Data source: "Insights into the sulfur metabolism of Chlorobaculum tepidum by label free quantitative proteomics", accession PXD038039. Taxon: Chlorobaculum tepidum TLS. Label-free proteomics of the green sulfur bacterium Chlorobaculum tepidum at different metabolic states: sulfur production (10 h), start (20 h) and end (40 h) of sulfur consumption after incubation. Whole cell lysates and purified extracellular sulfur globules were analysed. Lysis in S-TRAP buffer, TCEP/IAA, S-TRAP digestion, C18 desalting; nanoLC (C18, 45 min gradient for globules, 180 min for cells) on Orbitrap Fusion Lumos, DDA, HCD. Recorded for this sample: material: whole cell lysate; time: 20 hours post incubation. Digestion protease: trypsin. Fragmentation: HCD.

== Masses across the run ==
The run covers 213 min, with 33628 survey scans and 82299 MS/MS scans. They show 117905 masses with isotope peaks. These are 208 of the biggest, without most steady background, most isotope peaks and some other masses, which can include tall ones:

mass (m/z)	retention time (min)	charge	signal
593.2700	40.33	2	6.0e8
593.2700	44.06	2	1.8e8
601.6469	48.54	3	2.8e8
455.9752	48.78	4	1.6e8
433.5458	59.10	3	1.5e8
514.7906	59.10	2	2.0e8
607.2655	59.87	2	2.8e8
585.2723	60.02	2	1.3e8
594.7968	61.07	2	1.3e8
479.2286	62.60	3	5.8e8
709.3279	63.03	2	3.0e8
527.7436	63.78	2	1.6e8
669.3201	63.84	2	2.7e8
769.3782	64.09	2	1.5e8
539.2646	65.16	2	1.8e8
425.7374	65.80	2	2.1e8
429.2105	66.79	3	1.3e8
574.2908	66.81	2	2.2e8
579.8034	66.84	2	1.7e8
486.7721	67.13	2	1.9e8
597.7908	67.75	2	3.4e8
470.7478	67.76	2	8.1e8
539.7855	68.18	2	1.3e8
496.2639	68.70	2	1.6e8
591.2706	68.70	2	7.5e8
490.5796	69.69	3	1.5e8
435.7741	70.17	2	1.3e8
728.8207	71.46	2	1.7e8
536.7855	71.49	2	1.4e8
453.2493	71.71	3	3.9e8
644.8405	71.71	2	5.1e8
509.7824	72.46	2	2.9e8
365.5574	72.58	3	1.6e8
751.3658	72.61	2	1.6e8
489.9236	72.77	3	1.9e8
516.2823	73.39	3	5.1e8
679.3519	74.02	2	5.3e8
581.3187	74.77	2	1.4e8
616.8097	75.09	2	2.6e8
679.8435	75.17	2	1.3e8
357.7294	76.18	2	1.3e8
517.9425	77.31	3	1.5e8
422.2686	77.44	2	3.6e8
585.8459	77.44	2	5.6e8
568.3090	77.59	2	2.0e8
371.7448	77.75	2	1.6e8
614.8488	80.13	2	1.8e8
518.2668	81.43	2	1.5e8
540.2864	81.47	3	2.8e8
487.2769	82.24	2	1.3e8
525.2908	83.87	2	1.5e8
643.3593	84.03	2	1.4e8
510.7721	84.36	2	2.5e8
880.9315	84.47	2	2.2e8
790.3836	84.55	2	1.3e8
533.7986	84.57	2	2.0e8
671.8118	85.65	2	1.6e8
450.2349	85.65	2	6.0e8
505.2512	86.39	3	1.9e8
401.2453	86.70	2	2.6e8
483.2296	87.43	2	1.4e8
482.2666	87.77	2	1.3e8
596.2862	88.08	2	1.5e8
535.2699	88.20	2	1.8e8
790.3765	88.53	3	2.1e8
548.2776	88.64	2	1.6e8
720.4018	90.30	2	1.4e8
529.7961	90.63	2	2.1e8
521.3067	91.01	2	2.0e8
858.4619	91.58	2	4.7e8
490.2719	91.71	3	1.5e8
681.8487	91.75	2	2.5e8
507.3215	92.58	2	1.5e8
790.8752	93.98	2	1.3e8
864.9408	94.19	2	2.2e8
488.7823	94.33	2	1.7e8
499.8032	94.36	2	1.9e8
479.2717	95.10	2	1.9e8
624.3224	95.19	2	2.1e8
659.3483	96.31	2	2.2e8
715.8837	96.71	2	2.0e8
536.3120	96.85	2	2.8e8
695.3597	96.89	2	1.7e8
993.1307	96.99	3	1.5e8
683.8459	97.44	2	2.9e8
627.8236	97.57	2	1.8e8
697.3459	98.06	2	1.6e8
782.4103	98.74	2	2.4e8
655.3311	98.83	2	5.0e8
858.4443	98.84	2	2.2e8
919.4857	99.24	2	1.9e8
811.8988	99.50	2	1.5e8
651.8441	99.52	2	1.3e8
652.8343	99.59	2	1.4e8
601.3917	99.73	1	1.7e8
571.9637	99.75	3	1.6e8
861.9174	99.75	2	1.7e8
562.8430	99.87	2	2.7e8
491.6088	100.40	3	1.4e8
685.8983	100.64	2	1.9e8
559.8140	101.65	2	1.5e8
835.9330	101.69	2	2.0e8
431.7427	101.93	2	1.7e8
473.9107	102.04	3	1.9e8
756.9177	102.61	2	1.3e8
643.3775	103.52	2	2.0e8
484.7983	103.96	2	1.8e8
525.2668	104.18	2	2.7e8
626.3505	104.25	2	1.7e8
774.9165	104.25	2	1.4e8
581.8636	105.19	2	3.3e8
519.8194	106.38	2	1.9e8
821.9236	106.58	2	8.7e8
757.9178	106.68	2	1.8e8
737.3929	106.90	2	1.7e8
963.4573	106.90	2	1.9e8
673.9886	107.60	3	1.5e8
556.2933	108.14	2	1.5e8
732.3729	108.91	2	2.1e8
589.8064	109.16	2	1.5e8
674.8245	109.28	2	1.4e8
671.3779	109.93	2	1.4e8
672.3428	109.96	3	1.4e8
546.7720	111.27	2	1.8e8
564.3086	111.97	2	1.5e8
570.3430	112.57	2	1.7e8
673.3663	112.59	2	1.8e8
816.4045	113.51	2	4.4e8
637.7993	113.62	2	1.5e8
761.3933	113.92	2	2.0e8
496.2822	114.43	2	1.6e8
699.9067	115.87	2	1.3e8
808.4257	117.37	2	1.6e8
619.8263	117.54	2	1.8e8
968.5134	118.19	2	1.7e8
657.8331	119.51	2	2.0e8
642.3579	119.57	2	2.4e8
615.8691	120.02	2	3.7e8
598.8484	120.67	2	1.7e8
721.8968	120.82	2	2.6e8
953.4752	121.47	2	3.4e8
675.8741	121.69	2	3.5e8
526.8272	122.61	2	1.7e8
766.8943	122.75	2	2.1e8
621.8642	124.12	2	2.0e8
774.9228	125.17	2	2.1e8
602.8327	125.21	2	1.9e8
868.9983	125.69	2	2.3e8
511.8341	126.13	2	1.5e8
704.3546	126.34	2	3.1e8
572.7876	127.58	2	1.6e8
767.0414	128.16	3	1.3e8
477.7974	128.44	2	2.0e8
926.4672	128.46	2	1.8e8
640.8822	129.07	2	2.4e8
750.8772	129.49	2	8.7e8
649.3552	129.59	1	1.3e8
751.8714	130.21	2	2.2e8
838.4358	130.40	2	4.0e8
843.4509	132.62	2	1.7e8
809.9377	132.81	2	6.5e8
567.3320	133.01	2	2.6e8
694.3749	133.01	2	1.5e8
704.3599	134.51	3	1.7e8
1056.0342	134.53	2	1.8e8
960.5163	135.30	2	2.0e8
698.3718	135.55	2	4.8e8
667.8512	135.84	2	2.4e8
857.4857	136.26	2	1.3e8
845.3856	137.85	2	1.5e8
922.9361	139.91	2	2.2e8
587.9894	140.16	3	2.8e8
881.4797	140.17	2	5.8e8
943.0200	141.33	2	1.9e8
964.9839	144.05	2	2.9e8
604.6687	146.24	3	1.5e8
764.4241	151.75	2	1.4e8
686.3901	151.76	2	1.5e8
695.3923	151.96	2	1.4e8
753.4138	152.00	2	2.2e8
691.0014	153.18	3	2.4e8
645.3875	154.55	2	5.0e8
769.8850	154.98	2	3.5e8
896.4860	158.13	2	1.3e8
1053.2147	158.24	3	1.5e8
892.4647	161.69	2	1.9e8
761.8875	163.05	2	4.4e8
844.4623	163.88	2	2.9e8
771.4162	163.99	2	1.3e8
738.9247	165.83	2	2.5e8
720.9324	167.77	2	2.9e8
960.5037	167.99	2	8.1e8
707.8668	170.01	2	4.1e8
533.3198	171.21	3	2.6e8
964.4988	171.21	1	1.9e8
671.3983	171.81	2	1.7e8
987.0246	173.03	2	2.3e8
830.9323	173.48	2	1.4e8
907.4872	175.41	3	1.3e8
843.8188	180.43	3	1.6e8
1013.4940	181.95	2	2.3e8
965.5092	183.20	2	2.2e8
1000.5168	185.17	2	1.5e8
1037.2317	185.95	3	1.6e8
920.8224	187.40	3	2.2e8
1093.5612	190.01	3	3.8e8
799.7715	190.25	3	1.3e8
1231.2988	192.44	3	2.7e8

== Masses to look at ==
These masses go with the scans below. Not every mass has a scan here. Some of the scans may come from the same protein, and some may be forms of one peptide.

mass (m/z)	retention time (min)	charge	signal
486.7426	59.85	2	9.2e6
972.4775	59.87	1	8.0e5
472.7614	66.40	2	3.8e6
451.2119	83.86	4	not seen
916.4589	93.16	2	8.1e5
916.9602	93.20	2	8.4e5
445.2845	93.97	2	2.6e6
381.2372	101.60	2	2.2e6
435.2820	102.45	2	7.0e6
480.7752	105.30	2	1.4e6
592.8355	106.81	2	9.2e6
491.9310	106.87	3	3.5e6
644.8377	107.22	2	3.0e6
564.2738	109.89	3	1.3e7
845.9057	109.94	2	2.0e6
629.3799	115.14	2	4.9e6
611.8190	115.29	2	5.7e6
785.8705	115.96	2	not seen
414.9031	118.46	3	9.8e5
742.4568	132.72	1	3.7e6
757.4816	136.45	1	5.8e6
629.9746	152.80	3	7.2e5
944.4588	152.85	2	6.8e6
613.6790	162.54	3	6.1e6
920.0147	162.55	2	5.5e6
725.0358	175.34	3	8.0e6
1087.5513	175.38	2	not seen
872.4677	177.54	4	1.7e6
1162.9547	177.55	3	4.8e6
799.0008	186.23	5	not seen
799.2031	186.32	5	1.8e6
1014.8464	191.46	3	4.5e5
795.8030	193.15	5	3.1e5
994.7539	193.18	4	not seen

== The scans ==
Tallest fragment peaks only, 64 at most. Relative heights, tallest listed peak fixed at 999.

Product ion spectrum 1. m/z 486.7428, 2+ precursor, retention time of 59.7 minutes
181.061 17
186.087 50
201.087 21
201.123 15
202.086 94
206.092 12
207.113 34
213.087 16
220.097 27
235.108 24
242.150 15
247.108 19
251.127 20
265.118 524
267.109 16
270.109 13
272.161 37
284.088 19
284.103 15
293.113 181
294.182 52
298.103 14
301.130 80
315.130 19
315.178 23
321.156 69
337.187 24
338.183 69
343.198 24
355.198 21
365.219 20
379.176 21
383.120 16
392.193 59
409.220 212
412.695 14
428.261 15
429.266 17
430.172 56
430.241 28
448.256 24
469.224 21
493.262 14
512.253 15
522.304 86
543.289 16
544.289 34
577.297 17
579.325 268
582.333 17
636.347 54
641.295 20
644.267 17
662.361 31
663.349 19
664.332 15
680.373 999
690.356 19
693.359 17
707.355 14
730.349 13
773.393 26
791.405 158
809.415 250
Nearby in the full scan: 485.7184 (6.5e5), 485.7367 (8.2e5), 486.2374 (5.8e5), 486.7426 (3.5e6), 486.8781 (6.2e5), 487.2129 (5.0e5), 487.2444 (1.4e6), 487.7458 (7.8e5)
Leading candidate: YETGIAYR
ID confidence: 99%
Source protein: DUF1015 domain-containing protein (CT0137, Q8KG31)
Identified fragments:
338.183: y2
409.220: y3
522.304: y4
579.325: y5
680.373: y6
809.415: y7
293.113: b2
321.156: y2-NH3
392.193: y3-NH3
662.361: y6-H2O
663.349: y6-NH3
791.405: y7-H2O
265.118: a2
207.113: int. AY-CO
235.108: int. AY
242.150: int. GIA
272.161: int. TGI
343.198: int. TGIA

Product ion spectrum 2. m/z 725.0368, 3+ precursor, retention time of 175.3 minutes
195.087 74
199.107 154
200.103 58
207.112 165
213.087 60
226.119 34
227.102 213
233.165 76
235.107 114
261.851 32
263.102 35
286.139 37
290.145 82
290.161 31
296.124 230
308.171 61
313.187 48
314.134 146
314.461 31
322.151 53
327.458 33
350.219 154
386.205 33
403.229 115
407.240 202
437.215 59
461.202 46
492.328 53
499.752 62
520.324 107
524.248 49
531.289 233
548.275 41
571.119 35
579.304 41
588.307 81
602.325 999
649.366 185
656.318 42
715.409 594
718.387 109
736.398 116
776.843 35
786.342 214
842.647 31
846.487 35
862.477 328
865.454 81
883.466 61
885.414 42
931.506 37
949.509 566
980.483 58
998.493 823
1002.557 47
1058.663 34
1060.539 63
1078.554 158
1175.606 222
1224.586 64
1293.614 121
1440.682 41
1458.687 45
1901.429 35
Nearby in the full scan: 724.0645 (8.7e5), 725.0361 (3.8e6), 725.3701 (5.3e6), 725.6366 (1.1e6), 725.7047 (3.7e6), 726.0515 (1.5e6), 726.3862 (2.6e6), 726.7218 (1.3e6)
Leading candidate: LVHGIESFDPESFIAQLDR
ID confidence: 99%
Source protein: DUF1015 domain-containing protein (CT0137, Q8KG31)
Identified fragments:
290.145: y2
403.229: y3
531.289: y4
602.325: y5
715.409: y6
862.477: y7
949.509: y8
1078.554: y9
1175.606: y10
588.307: y10^2
350.219: b3
407.240: b4
520.324: b5
649.366: b6
736.398: b7
883.466: b8
998.493: b9
499.752: b9^2
548.275: b10^2
1224.586: b11
656.318: b12^2
1458.687: b13
386.205: y3-NH3
931.506: y8-H2O
1060.539: y9-H2O
579.304: y10-H2O^2
718.387: b7-H2O
865.454: b8-H2O
980.483: b9-H2O
1293.614: b12-H2O
1440.682: b13-H2O
492.328: a5
195.087: int. HG
199.107: int. PE-CO
200.103: int. AQ
207.112: int. SF-CO
213.087: int. DP
227.102: int. PE
235.107: int. SF
263.102: int. FD
296.124: int. PES-H2O
308.171: int. HGI
313.187: int. IAQ
314.134: int. PES
437.215: int. HGIE
461.202: int. PESF

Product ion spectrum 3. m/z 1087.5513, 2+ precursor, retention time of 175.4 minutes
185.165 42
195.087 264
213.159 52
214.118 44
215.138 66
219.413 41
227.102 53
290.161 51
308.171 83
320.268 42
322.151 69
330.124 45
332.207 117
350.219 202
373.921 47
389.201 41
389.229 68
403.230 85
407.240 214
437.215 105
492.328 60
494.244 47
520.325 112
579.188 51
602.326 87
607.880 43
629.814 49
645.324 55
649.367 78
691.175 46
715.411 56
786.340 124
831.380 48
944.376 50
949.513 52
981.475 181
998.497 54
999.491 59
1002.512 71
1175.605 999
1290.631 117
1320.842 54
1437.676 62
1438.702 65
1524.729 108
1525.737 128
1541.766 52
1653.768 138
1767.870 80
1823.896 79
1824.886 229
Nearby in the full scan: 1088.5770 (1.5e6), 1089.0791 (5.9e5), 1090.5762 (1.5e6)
Leading candidate: LVHGIESFDPESFIAQLDR picked at isotope +1
ID confidence: 99%
Source protein: DUF1015 domain-containing protein (CT0137, Q8KG31)
Identified fragments:
403.230: y3
602.326: y5
715.411: y6
949.513: y8
1175.605: y10
1290.631: y11
1524.729: y13
1653.768: y14
1823.896: y16
213.159: b2
350.219: b3
407.240: b4
520.325: b5
649.367: b6
998.497: b9
332.207: b3-H2O
389.229: b4-H2O
185.165: a2
492.328: a5
195.087: int. HG
227.102: int. PE
308.171: int. HGI
437.215: int. HGIE
645.324: int. PESFIA
1525.737: y13 iso1
1824.886: y16 iso1

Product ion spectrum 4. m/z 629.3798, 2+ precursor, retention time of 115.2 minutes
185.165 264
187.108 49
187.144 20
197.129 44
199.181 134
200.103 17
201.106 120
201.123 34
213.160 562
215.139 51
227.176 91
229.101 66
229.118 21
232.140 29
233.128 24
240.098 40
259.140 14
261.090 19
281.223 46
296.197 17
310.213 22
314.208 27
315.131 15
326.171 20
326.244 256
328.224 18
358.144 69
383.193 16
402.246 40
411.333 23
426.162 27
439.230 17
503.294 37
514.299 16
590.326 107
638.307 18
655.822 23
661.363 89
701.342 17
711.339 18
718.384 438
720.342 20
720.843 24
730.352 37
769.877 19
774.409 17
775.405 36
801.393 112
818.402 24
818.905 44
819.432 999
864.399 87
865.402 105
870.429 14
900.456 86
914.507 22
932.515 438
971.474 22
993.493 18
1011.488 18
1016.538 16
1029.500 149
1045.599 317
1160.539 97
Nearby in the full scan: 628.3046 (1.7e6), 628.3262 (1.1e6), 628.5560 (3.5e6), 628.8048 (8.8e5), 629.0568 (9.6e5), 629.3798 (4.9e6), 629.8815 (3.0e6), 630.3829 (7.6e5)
Leading candidate: VLLITGASTGIGR
ID confidence: 99%
Source protein: Oxidoreductase, short-chain dehydrogenase/reductase family (CT1308, Q8KCV2)
Identified fragments:
232.140: y2
402.246: y4
503.294: y5
590.326: y6
661.363: y7
718.384: y8
819.432: y9
932.515: y10
1045.599: y11
213.160: b2
326.244: b3
914.507: y10-H2O
514.299: y11-H2O^2
185.165: a2
187.144: int. IT-CO
197.129: int. IT-H2O
199.181: int. LL-CO
215.139: int. IT
227.176: int. LL
310.213: int. LIT-H2O
328.224: int. LIT

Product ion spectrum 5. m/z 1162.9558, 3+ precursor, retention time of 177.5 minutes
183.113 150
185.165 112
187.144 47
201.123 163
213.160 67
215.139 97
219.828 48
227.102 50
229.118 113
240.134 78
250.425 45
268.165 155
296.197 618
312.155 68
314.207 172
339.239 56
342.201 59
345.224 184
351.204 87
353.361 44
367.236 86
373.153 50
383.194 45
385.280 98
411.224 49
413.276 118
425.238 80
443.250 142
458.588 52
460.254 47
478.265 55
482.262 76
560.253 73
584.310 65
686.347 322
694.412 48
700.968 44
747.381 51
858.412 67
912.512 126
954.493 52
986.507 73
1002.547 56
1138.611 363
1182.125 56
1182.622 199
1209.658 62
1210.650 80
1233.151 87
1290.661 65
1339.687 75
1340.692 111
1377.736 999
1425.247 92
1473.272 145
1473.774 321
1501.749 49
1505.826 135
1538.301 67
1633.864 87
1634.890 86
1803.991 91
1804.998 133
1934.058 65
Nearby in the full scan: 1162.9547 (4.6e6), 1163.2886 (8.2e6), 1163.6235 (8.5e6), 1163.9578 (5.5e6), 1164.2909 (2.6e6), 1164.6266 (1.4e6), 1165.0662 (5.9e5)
Leading candidate: VTLVEPGIVDTPFWEGLQKPAAPELLPEDVAR
ID confidence: 99%
Source protein: Oxidoreductase, short-chain dehydrogenase/reductase family (CT1308, Q8KCV2)
Identified fragments:
345.224: y3
460.254: y4
686.347: y6
912.512: y8
1138.611: y10
1209.658: y11
1377.736: y13
1505.826: y14
1803.991: y17
1182.125: y21^2
1339.687: y24^2
1473.272: y27^2
201.123: b2
314.207: b3
413.276: b4
183.113: b2-H2O
296.197: b3-H2O
385.280: a4
185.165: int. LV-CO
187.144: int. TL-CO
213.160: int. LV
215.139: int. TL
227.102: int. EP
229.118: int. VE
240.134: int. PAA
268.165: int. PGI
342.201: int. LVE
367.236: int. PGIV
373.153: int. WEG
383.194: int. VEPG
411.224: int. APEL
443.250: int. TLVE
482.262: int. PGIVD
560.253: int. PFWE
1473.774: y27^2 iso1
1804.998: y17 iso1

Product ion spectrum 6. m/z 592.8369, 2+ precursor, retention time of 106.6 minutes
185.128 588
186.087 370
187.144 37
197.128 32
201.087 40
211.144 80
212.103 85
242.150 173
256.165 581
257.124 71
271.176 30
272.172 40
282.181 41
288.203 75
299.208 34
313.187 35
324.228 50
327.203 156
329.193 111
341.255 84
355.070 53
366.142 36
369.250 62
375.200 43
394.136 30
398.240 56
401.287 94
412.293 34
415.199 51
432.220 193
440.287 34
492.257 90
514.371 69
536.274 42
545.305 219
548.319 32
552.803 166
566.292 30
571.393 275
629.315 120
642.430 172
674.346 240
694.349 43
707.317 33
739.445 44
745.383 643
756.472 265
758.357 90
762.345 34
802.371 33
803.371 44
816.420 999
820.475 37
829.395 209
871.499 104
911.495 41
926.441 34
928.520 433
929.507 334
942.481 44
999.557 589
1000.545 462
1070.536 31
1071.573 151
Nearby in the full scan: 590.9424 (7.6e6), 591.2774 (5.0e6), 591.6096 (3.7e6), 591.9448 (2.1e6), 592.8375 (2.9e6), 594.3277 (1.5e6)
Leading candidate: LAALAAELGAER
ID confidence: 99%
Source protein: Oxidoreductase, short-chain dehydrogenase/reductase family (CT1308, Q8KCV2)
Identified fragments:
375.200: y3
432.220: y4
545.305: y5
674.346: y6
745.383: y7
816.420: y8
929.507: y9
1000.545: y10
1071.573: y11
185.128: b2
256.165: b3
369.250: b4
440.287: b5
911.495: y9-H2O
492.257: y10-NH3^2
341.255: a4
412.293: a5
201.087: int. AE
242.150: int. LGA
327.203: int. AALA

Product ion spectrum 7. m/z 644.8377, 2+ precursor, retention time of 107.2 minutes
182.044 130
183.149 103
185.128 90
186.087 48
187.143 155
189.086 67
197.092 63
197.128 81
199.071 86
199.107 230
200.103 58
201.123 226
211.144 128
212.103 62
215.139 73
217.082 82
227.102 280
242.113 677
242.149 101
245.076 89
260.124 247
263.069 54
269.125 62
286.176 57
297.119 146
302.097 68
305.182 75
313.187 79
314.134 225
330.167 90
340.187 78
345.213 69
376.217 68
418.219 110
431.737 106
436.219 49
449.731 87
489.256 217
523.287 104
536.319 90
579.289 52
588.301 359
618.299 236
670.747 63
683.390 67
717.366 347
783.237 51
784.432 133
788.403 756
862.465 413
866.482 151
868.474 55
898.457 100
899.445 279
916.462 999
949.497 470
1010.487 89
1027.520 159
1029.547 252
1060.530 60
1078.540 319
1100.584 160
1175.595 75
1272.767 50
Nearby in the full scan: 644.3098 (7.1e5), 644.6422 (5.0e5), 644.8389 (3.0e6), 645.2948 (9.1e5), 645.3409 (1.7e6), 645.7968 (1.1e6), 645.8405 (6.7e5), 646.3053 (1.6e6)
Leading candidate: STAIQAVEAGWR
ID confidence: 99%
Source protein: Oxidoreductase, short-chain dehydrogenase/reductase family (CT1308, Q8KCV2)
Identified fragments:
418.219: y3
489.256: y4
618.299: y5
717.366: y6
788.403: y7
916.462: y8
1029.547: y9
1100.584: y10
189.086: b2
260.124: b3
898.457: y8-H2O
449.731: y8-H2O^2
242.113: b3-H2O
185.128: int. AI
200.103: int. QA
242.149: int. IQ
286.176: int. TAI
313.187: int. AIQ
Looks chimeric with: LPESPELFASAK, charge 2, m/z 644.84; its peaks: b2 211.144, y3 305.182, b3 340.187, y4 376.217, y5 523.287, y8 862.465, y9 949.497, y10 1078.540, y11 1175.595

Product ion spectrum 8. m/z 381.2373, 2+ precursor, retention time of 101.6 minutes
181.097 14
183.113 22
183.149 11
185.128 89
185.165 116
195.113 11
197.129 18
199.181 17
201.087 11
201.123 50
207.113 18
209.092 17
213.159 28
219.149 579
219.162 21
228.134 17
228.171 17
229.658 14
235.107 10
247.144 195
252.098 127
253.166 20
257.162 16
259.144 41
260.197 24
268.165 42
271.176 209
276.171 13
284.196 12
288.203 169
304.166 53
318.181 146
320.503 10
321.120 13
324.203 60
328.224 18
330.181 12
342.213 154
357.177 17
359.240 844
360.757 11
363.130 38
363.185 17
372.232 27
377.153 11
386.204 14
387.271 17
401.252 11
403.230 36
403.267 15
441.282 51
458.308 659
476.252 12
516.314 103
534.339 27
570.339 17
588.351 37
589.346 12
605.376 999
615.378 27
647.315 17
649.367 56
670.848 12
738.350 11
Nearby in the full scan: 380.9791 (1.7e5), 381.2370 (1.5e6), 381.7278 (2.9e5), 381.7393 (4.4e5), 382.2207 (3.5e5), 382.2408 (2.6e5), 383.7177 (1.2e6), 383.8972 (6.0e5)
Leading candidate: GVFVALR
ID confidence: 99%
Source protein: DUF1015 domain-containing protein (CT0137, Q8KG31)
Identified fragments:
288.203: y2
359.240: y3
458.308: y4
229.658: y4^2
605.376: y5
304.166: b3
403.230: b4
271.176: y2-NH3
342.213: y3-NH3
441.282: y4-NH3
588.351: y5-NH3
276.171: a3
372.232: precursor-H2O^2
185.128: int. AL
219.149: int. VF-CO
247.144: int. VF
284.196: int. VAL
318.181: int. FVA

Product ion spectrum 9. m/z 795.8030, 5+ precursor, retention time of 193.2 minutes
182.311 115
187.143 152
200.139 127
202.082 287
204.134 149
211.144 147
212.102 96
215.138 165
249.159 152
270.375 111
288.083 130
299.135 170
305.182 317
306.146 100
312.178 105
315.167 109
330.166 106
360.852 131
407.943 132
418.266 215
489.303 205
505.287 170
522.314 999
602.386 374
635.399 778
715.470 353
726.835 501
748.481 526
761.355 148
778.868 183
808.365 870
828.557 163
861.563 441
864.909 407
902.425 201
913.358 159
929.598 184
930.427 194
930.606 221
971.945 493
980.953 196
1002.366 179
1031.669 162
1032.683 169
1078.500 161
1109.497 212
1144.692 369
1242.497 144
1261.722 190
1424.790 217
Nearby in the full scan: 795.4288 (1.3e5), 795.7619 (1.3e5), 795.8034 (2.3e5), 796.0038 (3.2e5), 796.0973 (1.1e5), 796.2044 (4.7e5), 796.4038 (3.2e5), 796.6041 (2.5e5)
Leading candidate: AASNPGHTGREPYNYIMTYLSNIYDDGLLILPIHR
ID confidence: 90%
Source protein: DUF1015 domain-containing protein (CT0137, Q8KG31)
Identified fragments:
312.178: y2
522.314: y4
635.399: y5
748.481: y6
861.563: y7
1031.669: y9
1261.722: y11
1424.790: y12
1078.500: b11
726.835: b14^2
808.365: b15^2
864.909: b16^2
930.427: b17^2
980.953: b18^2
505.287: y4-NH3
212.102: b3-H2O
971.945: b18-H2O^2
202.082: int. SN
211.144: int. LP
288.083: int. DDG
299.135: int. SNP
315.167: int. LSN

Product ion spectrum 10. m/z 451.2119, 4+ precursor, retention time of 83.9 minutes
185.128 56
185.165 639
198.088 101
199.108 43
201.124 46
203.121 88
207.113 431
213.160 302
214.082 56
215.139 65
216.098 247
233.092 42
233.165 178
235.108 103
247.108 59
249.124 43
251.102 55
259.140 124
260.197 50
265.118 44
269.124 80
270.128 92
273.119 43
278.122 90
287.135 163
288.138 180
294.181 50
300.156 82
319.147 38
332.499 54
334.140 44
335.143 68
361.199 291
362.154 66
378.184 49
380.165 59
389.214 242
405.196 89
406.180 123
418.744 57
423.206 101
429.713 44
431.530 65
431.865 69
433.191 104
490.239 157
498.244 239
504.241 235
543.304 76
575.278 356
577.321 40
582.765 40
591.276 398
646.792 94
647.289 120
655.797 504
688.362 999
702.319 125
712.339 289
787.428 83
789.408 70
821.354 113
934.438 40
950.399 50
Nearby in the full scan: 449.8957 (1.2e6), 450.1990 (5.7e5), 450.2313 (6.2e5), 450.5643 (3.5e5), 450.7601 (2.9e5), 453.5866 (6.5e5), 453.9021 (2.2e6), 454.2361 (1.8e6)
Leading candidate: GSSFIEGEHRPDEWR
ID confidence: 99%
Source protein: Oxidoreductase, short-chain dehydrogenase/reductase family (CT1308, Q8KCV2)
Identified fragments:
361.199: y2
490.239: y3
702.319: y5
429.713: y6^2
498.244: y7^2
332.499: y7^3
591.276: y9^2
655.797: y10^2
712.339: y11^2
582.765: y9-NH3^2
646.792: y10-H2O^2
647.289: y10-NH3^2
214.082: b3-H2O
300.156: int. IEG
Looks chimeric with: LVLADVDR, charge 2, m/z 450.76; its peaks: b2 213.160, y3 389.214, y4 504.241, y5 575.278, y6 688.362, y7 787.428

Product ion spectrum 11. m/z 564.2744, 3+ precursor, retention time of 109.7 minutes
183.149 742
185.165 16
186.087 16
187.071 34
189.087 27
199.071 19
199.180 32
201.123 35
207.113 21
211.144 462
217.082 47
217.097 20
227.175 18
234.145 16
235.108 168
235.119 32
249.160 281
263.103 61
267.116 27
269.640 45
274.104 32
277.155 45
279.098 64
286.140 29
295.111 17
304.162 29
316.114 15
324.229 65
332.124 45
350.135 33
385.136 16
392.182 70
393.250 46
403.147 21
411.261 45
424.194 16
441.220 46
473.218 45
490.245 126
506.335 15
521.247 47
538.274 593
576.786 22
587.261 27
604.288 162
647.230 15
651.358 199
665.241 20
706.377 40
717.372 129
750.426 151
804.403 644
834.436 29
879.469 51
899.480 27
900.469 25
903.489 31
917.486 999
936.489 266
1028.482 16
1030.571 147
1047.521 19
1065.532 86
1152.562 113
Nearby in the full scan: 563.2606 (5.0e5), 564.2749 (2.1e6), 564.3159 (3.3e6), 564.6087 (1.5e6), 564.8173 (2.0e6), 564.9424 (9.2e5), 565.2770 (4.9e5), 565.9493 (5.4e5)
Leading candidate: LYDFSEGEVLPHER
ID confidence: 99%
Source protein: DUF1015 domain-containing protein (CT0137, Q8KG31)
Identified fragments:
304.162: y2
441.220: y3
538.274: y4
269.640: y4^2
651.358: y5
750.426: y6
879.469: y7
936.489: y8
1065.532: y9
1152.562: y10
576.786: y10^2
277.155: b2
392.182: b3
424.194: y3-NH3
1047.521: y9-H2O
249.160: a2
274.104: int. SEG
286.140: int. GEV
316.114: int. EGE
332.124: int. DFS-H2O
350.135: int. DFS
403.147: int. SEGE

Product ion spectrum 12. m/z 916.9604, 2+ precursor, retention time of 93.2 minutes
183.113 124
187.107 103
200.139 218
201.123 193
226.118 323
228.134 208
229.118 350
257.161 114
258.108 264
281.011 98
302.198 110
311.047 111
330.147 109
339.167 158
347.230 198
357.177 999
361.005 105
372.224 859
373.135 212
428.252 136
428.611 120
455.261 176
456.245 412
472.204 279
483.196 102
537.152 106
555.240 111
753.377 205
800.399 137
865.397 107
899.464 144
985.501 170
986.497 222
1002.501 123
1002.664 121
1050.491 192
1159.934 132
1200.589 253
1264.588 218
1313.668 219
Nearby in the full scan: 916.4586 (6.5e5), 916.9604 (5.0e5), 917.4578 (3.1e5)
Leading candidate: VEQVIDVSVSGEAM[Oxidation]PQK picked at isotope +1
ID confidence: 60%
Source protein: DUF1015 domain-containing protein (CT0137, Q8KG31), if the peptide is right
Identified fragments:
372.224: y3
229.118: b2
357.177: b3
456.245: b4
1313.668: b13
257.161: y2-H2O
455.261: y4-CH4SO
339.167: b3-H2O
201.123: a2
428.252: a4
258.108: int. GEA

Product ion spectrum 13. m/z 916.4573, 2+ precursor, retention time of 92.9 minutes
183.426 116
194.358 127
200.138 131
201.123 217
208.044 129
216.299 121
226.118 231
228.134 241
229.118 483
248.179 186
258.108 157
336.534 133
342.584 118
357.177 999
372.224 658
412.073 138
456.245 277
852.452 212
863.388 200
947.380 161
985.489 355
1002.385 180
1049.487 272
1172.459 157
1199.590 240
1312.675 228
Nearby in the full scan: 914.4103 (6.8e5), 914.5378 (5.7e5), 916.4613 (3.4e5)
Leading candidate: VEQVIDVSVSGEAM[Oxidation]PQK
ID confidence: 90%
Source protein: DUF1015 domain-containing protein (CT0137, Q8KG31)
Identified fragments:
372.224: y3
863.388: y8
1049.487: y10
229.118: b2
357.177: b3
456.245: b4
985.489: y10-CH4SO
1199.590: y12-CH4SO
1312.675: y13-CH4SO
852.452: b8-H2O
201.123: a2
200.138: int. QV-CO
226.118: int. PQ
228.134: int. QV
258.108: int. EQ

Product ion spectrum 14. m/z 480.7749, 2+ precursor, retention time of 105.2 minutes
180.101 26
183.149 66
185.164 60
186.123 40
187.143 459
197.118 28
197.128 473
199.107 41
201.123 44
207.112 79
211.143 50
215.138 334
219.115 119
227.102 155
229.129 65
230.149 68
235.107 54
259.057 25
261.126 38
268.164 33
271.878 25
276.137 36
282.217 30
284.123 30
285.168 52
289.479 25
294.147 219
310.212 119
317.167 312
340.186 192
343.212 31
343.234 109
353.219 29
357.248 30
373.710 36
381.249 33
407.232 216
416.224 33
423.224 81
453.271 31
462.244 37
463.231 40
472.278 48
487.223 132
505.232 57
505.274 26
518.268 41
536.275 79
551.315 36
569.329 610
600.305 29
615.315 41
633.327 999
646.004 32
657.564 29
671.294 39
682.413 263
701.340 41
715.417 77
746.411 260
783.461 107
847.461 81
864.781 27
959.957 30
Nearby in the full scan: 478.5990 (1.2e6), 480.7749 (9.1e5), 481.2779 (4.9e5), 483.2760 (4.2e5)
Leading candidate: LTLPELM[Oxidation]K
ID confidence: 99%
Source protein: Oxidoreductase, short-chain dehydrogenase/reductase family (CT1308, Q8KCV2)
Identified fragments:
294.147: y2
407.232: y3
536.275: y4
633.327: y5
317.167: y5^2
746.411: y6
373.710: y6^2
847.461: y7
215.138: b2
230.149: y2-CH4SO
276.137: y2-H2O
343.234: y3-CH4SO
472.278: y4-CH4SO
518.268: y4-H2O
569.329: y5-CH4SO
615.315: y5-H2O
285.168: y5-CH4SO^2
682.413: y6-CH4SO
783.461: y7-CH4SO
197.128: b2-H2O
310.212: b3-H2O
187.143: a2
183.149: int. LP-CO
199.107: int. PE-CO
211.143: int. LP
227.102: int. PE
261.126: int. LM[Oxidation]
340.186: int. LPE
453.271: int. LPEL
487.223: int. PELM[Oxidation]

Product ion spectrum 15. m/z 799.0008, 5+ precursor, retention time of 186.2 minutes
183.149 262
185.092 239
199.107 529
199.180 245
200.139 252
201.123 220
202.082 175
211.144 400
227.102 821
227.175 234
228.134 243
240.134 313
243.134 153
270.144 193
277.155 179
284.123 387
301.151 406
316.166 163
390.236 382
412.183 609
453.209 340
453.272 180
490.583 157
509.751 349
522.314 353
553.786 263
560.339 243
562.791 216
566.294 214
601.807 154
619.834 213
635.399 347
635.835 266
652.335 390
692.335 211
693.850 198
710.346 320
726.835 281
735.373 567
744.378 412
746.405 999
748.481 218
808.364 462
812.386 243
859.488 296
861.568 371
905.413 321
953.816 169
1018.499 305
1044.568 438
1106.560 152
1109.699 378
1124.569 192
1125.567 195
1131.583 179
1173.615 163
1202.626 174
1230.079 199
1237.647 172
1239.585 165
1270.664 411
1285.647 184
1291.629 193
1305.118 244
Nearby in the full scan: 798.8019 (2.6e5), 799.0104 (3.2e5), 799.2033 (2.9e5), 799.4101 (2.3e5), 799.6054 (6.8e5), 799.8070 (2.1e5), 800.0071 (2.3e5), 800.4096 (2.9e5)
Relative to scan 9, this peptide measures about 15.99 Da heavier. The peaks in common include that scan's b14^2, b15^2, y4, y5, y6 and y7.
Leading candidate: AASNPGHTGREPYNYIM[Oxidation]TYLSNIYDDGLLILPIHR
ID confidence: 60%
Source protein: DUF1015 domain-containing protein (CT0137, Q8KG31), if the peptide is right
Identified fragments:
522.314: y4
635.399: y5
748.481: y6
861.568: y7
726.835: b14^2
808.364: b15^2

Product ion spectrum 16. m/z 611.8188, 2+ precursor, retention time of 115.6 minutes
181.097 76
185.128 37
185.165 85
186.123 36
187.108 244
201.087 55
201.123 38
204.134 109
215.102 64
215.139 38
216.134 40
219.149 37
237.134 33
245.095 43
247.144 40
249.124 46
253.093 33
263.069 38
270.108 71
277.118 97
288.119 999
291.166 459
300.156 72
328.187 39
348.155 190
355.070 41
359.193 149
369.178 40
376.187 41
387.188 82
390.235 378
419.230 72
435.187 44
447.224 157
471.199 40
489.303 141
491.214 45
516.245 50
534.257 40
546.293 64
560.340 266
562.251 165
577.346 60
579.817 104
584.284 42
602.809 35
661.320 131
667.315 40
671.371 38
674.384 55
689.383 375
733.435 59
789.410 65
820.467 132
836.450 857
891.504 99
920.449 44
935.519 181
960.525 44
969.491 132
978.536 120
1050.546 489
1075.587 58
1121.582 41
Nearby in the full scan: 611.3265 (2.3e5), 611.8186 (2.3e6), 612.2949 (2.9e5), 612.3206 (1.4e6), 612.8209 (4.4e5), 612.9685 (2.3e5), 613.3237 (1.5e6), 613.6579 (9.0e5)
Leading candidate: TADVFEAVVSGK
ID confidence: 99%
Source protein: DUF1015 domain-containing protein (CT0137, Q8KG31)
Identified fragments:
204.134: y2
291.166: y3
390.235: y4
489.303: y5
560.340: y6
689.383: y7
836.450: y8
935.519: y9
1050.546: y10
1121.582: y11
288.119: b3
387.188: b4
534.257: b5
186.123: y2-H2O
187.108: y2-NH3
671.371: y7-H2O
270.108: b3-H2O
369.178: b4-H2O
516.245: b5-H2O
359.193: a4
602.809: precursor-H2O^2
201.087: int. EA
215.102: int. DV
219.149: int. VF-CO
247.144: int. VF
249.124: int. FE-CO
277.118: int. FE
300.156: int. EAV
348.155: int. FEA
376.187: int. VFE
447.224: int. VFEA
491.214: int. DVFE

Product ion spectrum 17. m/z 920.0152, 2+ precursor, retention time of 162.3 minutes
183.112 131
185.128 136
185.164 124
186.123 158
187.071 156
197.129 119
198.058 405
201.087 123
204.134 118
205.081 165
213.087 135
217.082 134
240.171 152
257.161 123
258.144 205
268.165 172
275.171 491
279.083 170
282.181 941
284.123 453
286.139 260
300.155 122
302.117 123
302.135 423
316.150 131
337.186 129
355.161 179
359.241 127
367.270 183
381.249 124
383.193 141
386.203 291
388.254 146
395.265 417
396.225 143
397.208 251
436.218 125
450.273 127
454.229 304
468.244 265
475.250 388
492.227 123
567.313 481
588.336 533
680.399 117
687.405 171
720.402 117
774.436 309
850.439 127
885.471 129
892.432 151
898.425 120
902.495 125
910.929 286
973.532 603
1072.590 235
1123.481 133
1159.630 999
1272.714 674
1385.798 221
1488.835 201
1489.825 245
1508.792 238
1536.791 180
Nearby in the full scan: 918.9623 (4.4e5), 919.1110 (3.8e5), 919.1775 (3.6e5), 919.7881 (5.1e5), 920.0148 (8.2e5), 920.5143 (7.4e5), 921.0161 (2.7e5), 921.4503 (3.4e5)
Leading candidate: VADPALISVAQSVLAEQK
ID confidence: 99%
Source protein: DUF1015 domain-containing protein (CT0137, Q8KG31)
Identified fragments:
275.171: y2
475.250: y4
588.336: y5
687.405: y6
774.436: y7
902.495: y8
973.532: y9
1072.590: y10
1159.630: y11
1272.714: y12
1385.798: y13
286.139: b3
383.193: b4
454.229: b5
567.313: b6
680.399: b7
257.161: y2-H2O
386.203: y3-H2O
885.471: y8-NH3
720.402: y14-NH3^2
436.218: b5-H2O
258.144: a3
185.128: int. AL
187.071: int. AD
201.087: int. AE
213.087: int. DP
282.181: int. PAL
284.123: int. ADP
355.161: int. ADPA
395.265: int. PALI
397.208: int. DPAL

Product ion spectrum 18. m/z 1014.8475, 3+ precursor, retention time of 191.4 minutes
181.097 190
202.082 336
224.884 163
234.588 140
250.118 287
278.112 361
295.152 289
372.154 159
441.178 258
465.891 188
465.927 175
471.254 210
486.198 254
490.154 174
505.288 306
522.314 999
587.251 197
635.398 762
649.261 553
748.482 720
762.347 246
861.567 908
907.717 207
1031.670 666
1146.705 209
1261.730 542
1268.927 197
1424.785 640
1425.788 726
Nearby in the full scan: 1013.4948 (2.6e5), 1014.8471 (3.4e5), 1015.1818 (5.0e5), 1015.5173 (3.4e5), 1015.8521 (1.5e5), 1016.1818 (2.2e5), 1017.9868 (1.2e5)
Compared with scan 9, the neutral mass is about 932.46 Da lighter. Shared peaks include scan 9's y4, y5, y6, y7, y9, y11 and y12.
Leading candidate: EPYNYIM[Oxidation]TYLSNIYDDGLLILPIHR
ID confidence: 90%
Source protein: DUF1015 domain-containing protein (CT0137, Q8KG31)
Identified fragments:
522.314: y4
635.398: y5
748.482: y6
861.567: y7
1031.670: y9
1146.705: y10
1261.730: y11
1424.785: y12
295.152: y2-NH3
505.288: y4-NH3
372.154: b3-H2O
486.198: b4-H2O
649.261: b5-H2O
762.347: b6-H2O
202.082: int. SN
250.118: int. YN-CO
278.112: int. YN
441.178: int. YNY
1425.788: y12 iso1

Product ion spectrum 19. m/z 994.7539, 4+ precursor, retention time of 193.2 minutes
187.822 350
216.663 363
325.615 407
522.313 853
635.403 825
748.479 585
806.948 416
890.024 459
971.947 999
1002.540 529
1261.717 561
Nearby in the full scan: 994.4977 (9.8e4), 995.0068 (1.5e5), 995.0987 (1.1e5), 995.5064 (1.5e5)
Leading candidate: AASNPGHTGREPYNYIMTYLSNIYDDGLLILPIHR picked at isotope +1
ID confidence: 55%
Source protein: DUF1015 domain-containing protein (CT0137, Q8KG31), if the peptide is right
Identified fragments:
522.313: y4
635.403: y5
748.479: y6
1261.717: y11
971.947: b18-H2O^2

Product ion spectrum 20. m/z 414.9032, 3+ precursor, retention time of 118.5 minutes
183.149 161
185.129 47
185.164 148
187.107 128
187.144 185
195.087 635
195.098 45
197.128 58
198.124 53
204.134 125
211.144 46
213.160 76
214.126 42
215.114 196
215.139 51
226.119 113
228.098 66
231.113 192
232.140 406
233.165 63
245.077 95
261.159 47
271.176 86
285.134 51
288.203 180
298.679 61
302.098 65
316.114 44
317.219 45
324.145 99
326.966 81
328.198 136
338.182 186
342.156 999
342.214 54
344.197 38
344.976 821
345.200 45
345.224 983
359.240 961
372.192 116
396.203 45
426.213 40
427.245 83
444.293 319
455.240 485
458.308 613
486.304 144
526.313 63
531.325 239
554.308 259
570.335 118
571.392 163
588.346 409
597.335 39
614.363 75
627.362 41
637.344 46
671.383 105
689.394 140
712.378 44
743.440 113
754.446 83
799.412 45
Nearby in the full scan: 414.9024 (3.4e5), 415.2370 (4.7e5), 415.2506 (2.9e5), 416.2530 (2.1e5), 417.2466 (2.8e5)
Leading candidate: GHFLVTGSVLGR
ID confidence: 99%
Source protein: Oxidoreductase, short-chain dehydrogenase/reductase family (CT1308, Q8KCV2)
Identified fragments:
232.140: y2
345.224: y3
444.293: y4
531.325: y5
588.346: y6
689.394: y7
345.200: y7^2
195.087: b2
342.156: b3
455.240: b4
554.308: b5
712.378: b7
799.412: b8
215.114: y2-NH3
328.198: y3-NH3
570.335: y6-H2O
671.383: y7-H2O
324.145: b3-H2O
637.344: b6-H2O
427.245: a4
526.313: a5
185.164: int. LV-CO
187.107: int. SV
213.160: int. LV
233.165: int. FL-CO
261.159: int. FL
285.134: int. HF

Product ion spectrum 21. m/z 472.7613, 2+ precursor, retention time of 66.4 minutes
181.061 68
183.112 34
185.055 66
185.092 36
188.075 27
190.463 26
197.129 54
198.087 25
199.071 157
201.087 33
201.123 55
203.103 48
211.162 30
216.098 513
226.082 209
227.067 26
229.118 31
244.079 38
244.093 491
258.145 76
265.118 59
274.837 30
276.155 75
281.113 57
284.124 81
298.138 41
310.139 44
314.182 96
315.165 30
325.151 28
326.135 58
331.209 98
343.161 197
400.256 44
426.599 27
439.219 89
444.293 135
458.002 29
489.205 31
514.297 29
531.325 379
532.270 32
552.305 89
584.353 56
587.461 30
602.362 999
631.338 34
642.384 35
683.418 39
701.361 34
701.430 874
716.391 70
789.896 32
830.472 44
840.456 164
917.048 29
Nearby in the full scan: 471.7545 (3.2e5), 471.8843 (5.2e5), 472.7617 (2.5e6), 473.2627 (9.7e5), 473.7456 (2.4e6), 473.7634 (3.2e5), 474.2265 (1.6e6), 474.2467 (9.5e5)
Leading candidate: NEVASLGVR
ID confidence: 99%
Source protein: Oxidoreductase, short-chain dehydrogenase/reductase family (CT1308, Q8KCV2)
Identified fragments:
331.209: y3
444.293: y4
531.325: y5
602.362: y6
701.430: y7
830.472: y8
244.093: b2
343.161: b3
314.182: y3-NH3
514.297: y5-NH3
584.353: y6-H2O
683.418: y7-H2O
226.082: b2-H2O
227.067: b2-NH3
325.151: b3-H2O
326.135: b3-NH3
216.098: a2
315.165: a3
183.112: int. SL-H2O
201.123: int. SL
229.118: int. EV
258.145: int. VAS

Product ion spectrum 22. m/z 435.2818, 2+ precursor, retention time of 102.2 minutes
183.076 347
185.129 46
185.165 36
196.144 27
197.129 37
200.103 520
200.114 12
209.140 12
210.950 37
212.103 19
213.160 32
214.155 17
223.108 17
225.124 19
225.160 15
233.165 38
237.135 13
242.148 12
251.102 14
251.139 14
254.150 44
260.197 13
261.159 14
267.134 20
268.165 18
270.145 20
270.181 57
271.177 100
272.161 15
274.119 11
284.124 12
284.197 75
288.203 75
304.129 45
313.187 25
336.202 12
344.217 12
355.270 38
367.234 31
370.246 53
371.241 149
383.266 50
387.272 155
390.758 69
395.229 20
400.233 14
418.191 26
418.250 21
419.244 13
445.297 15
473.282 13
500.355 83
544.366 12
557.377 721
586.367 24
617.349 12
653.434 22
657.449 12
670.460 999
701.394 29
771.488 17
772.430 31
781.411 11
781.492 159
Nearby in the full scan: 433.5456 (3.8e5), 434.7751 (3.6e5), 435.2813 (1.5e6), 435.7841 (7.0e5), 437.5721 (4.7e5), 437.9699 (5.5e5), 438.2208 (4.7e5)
Leading candidate: AQLGIVLR
ID confidence: 99%
Source protein: DUF1015 domain-containing protein (CT0137, Q8KG31)
Identified fragments:
288.203: y2
387.272: y3
500.355: y4
557.377: y5
670.460: y6
200.103: b2
313.187: b3
271.177: y2-NH3
370.246: y3-NH3
653.434: y6-NH3
781.492: y7-NH3
183.076: b2-NH3
185.165: int. IV-CO
213.160: int. IV
214.155: int. QL-CO
242.148: int. QL
270.181: int. GIV
284.197: int. LGI
383.266: int. LGIV

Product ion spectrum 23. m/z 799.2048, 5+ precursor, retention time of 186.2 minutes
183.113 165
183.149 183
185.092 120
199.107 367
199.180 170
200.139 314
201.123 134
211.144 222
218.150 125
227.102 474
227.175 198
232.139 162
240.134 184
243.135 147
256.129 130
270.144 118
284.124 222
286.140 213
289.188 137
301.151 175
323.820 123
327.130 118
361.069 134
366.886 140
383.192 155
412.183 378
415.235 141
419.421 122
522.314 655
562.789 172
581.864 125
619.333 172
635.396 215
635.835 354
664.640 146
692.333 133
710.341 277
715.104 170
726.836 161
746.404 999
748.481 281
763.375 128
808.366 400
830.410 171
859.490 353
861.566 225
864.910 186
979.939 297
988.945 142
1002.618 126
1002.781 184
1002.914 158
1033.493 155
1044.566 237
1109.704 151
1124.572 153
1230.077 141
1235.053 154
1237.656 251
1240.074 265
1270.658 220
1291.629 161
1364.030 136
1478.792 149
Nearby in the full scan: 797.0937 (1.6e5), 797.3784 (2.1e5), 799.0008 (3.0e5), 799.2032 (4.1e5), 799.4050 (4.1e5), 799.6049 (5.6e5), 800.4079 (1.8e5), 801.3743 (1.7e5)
Leading candidate: AASNPGHTGREPYNYIM[Oxidation]TYLSNIYDDGLLILPIHR picked at isotope +1
ID confidence: 50%
Could also be: AASNPGHTGREPYNYIM[Oxidation]TYLSN[Deamidated]IYDDGLLILPIHR (prob. 10%)
A deamidated peptide is hard to tell from a heavier isotope of the unmodified one.
Source protein: DUF1015 domain-containing protein (CT0137, Q8KG31), if the peptide is right
Identified fragments (top candidate):
522.314: y4
635.396: y5
748.481: y6
861.566: y7
726.836: b14^2
808.366: b15^2
864.910: b16^2
988.945: b18^2
327.130: b4-NH3
979.939: b18-H2O^2

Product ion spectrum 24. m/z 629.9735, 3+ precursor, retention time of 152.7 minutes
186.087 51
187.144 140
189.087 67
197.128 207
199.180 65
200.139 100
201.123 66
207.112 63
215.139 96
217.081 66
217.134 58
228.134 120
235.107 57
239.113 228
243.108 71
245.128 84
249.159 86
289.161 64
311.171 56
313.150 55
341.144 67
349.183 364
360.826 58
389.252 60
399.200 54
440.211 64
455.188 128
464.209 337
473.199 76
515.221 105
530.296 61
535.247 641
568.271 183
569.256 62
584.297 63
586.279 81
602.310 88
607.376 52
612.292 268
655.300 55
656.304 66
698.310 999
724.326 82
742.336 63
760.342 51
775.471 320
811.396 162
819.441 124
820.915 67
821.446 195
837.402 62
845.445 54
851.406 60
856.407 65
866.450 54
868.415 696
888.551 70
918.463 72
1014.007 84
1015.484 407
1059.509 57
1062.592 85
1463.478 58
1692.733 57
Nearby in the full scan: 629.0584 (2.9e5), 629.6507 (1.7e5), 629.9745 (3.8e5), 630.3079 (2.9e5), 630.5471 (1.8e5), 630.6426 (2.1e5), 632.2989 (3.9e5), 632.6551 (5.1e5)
Leading candidate: ETGANISSIFGLYADSSR
ID confidence: 99%
Source protein: DUF1015 domain-containing protein (CT0137, Q8KG31)
Identified fragments:
349.183: y3
464.209: y4
535.247: y5
698.310: y6
811.396: y7
868.415: y8
1015.484: y9
473.199: b5
586.279: b6
760.342: b8
341.144: b4-H2O
455.188: b5-H2O
568.271: b6-H2O
569.256: b6-NH3
655.300: b7-H2O
742.336: b8-H2O
856.407: b9-NH3
1059.509: b11-H2O
186.087: int. AN
200.139: int. NI-CO
201.123: int. IS
207.112: int. YA-CO
228.134: int. NI
235.107: int. YA
243.108: int. GAN

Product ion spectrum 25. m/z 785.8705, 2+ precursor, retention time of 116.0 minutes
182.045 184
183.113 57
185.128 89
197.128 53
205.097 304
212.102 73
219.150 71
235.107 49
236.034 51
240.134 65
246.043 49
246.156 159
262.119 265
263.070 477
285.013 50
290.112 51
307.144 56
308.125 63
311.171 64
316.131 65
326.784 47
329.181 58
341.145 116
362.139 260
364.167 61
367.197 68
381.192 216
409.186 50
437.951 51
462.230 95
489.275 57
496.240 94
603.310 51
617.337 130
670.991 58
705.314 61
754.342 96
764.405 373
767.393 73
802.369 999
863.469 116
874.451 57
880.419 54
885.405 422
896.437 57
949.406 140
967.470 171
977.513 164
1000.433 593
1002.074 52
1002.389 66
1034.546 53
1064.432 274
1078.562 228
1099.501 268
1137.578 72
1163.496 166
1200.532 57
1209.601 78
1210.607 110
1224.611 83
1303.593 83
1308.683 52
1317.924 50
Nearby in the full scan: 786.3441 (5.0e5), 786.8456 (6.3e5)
Leading candidate: DM[Oxidation]VMTNVFGAAATAR
ID confidence: 99%
Source protein: Oxidoreductase, short-chain dehydrogenase/reductase family (CT1308, Q8KCV2)
Identified fragments:
246.156: y2
489.275: y5
617.337: y7
764.405: y8
863.469: y9
977.513: y10
1078.562: y11
1209.601: y12
1308.683: y13
263.070: b2
362.139: b3
1210.607: y12 iso1
Looks chimeric with: GFGFVDM[Oxidation]PNESEAR, charge 2, m/z 786.35; its peaks: b2 205.097, b3 262.119, b4 409.186, y4 462.230, y6 705.314, y7 802.369, y8 949.406, y9 1064.432, y10 1163.496

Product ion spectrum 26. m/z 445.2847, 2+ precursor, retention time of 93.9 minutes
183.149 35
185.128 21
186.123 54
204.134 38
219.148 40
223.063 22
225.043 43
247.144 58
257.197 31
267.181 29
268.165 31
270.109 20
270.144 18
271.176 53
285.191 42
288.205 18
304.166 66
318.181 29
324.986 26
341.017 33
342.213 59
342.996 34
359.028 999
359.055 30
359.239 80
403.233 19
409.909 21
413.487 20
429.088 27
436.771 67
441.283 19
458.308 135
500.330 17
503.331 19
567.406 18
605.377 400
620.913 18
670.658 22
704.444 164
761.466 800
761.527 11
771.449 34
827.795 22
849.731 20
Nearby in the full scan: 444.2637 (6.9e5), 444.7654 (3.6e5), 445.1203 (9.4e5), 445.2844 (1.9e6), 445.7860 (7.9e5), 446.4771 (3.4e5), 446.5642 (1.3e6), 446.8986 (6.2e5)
Compared with scan 8, the neutral mass is about 128.09 Da heavier. Recurring here: scan 8's y2, y3, y4 and y5.
Leading candidate: KGVFVALR
ID confidence: 99%
Source protein: DUF1015 domain-containing protein (CT0137, Q8KG31)
Identified fragments:
288.205: y2
359.239: y3
458.308: y4
605.377: y5
704.444: y6
761.466: y7
186.123: b2
285.191: b3
271.176: y2-NH3
342.213: y3-NH3
441.283: y4-NH3
267.181: b3-H2O
268.165: b3-NH3
257.197: a3
436.771: precursor-NH3^2
185.128: int. AL
219.148: int. VF-CO
247.144: int. VF
304.166: int. GVF
318.181: int. FVA
403.233: int. GVFV

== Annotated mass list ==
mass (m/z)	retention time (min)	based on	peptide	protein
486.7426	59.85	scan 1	YETGIAYR	DUF1015 domain-containing protein (Q8KG31)
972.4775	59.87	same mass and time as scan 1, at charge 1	YETGIAYR	DUF1015 domain-containing protein (Q8KG31)
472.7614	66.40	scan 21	NEVASLGVR	Oxidoreductase, short-chain dehydrogenase/reductase family (Q8KCV2)
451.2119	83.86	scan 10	GSSFIEGEHRPDEWR	Oxidoreductase, short-chain dehydrogenase/reductase family (Q8KCV2)
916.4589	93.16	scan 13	VEQVIDVSVSGEAM[Oxidation]PQK	DUF1015 domain-containing protein (Q8KG31)
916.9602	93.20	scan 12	VEQVIDVSVSGEAM[Oxidation]PQK picked at isotope +1 (uncertain)	DUF1015 domain-containing protein (Q8KG31), if the peptide is right
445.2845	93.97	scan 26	KGVFVALR	DUF1015 domain-containing protein (Q8KG31)
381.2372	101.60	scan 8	GVFVALR	DUF1015 domain-containing protein (Q8KG31)
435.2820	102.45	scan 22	AQLGIVLR	DUF1015 domain-containing protein (Q8KG31)
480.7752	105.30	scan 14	LTLPELM[Oxidation]K	Oxidoreductase, short-chain dehydrogenase/reductase family (Q8KCV2)
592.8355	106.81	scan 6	LAALAAELGAER	Oxidoreductase, short-chain dehydrogenase/reductase family (Q8KCV2)
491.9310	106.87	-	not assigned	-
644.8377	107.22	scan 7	STAIQAVEAGWR	Oxidoreductase, short-chain dehydrogenase/reductase family (Q8KCV2)
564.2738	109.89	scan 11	LYDFSEGEVLPHER	DUF1015 domain-containing protein (Q8KG31)
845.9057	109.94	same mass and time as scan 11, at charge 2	LYDFSEGEVLPHER	DUF1015 domain-containing protein (Q8KG31)
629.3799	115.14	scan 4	VLLITGASTGIGR	Oxidoreductase, short-chain dehydrogenase/reductase family (Q8KCV2)
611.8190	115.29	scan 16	TADVFEAVVSGK	DUF1015 domain-containing protein (Q8KG31)
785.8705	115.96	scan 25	DM[Oxidation]VMTNVFGAAATAR	Oxidoreductase, short-chain dehydrogenase/reductase family (Q8KCV2)
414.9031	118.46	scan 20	GHFLVTGSVLGR	Oxidoreductase, short-chain dehydrogenase/reductase family (Q8KCV2)
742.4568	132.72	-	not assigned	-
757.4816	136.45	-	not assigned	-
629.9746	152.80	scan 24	ETGANISSIFGLYADSSR	DUF1015 domain-containing protein (Q8KG31)
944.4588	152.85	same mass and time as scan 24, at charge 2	ETGANISSIFGLYADSSR	DUF1015 domain-containing protein (Q8KG31)
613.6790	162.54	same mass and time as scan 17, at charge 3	VADPALISVAQSVLAEQK	DUF1015 domain-containing protein (Q8KG31)
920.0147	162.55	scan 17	VADPALISVAQSVLAEQK	DUF1015 domain-containing protein (Q8KG31)
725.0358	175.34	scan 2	LVHGIESFDPESFIAQLDR	DUF1015 domain-containing protein (Q8KG31)
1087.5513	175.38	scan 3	LVHGIESFDPESFIAQLDR picked at isotope +1	DUF1015 domain-containing protein (Q8KG31)
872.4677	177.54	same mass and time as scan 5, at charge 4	VTLVEPGIVDTPFWEGLQKPAAPELLPEDVAR	Oxidoreductase, short-chain dehydrogenase/reductase family (Q8KCV2)
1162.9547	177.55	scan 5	VTLVEPGIVDTPFWEGLQKPAAPELLPEDVAR	Oxidoreductase, short-chain dehydrogenase/reductase family (Q8KCV2)
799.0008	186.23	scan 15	AASNPGHTGREPYNYIM[Oxidation]TYLSNIYDDGLLILPIHR (uncertain)	DUF1015 domain-containing protein (Q8KG31), if the peptide is right
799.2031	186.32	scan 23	AASNPGHTGREPYNYIM[Oxidation]TYLSNIYDDGLLILPIHR picked at isotope +1 (uncertain)	DUF1015 domain-containing protein (Q8KG31), if the peptide is right
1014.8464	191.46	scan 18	EPYNYIM[Oxidation]TYLSNIYDDGLLILPIHR	DUF1015 domain-containing protein (Q8KG31)
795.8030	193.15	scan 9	AASNPGHTGREPYNYIMTYLSNIYDDGLLILPIHR	DUF1015 domain-containing protein (Q8KG31)
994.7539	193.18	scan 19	AASNPGHTGREPYNYIMTYLSNIYDDGLLILPIHR picked at isotope +1 (uncertain)	DUF1015 domain-containing protein (Q8KG31), if the peptide is right

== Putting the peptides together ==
- Scans 1, 2, 3, 8, 9, 11, 13, 16, 17, 18, 22, 24 and 26: 12 peptides of DUF1015 domain-containing protein (CT0137, Q8KG31). These scans cover residues 101-122, 137-154, 185-202, 212-219, 223-276, 367-386 and 390-406 of its 427 residues. Scans 12, 15, 19 and 23 may belong here too.
- Scans 4, 5, 6, 7, 10, 14, 20, 21 and 25: 9 peptides of Oxidoreductase, short-chain dehydrogenase/reductase family (CT1308, Q8KCV2). These scans cover residues 9-33, 44-55, 95-132, 135-146 and 170-210 of its 236 residues.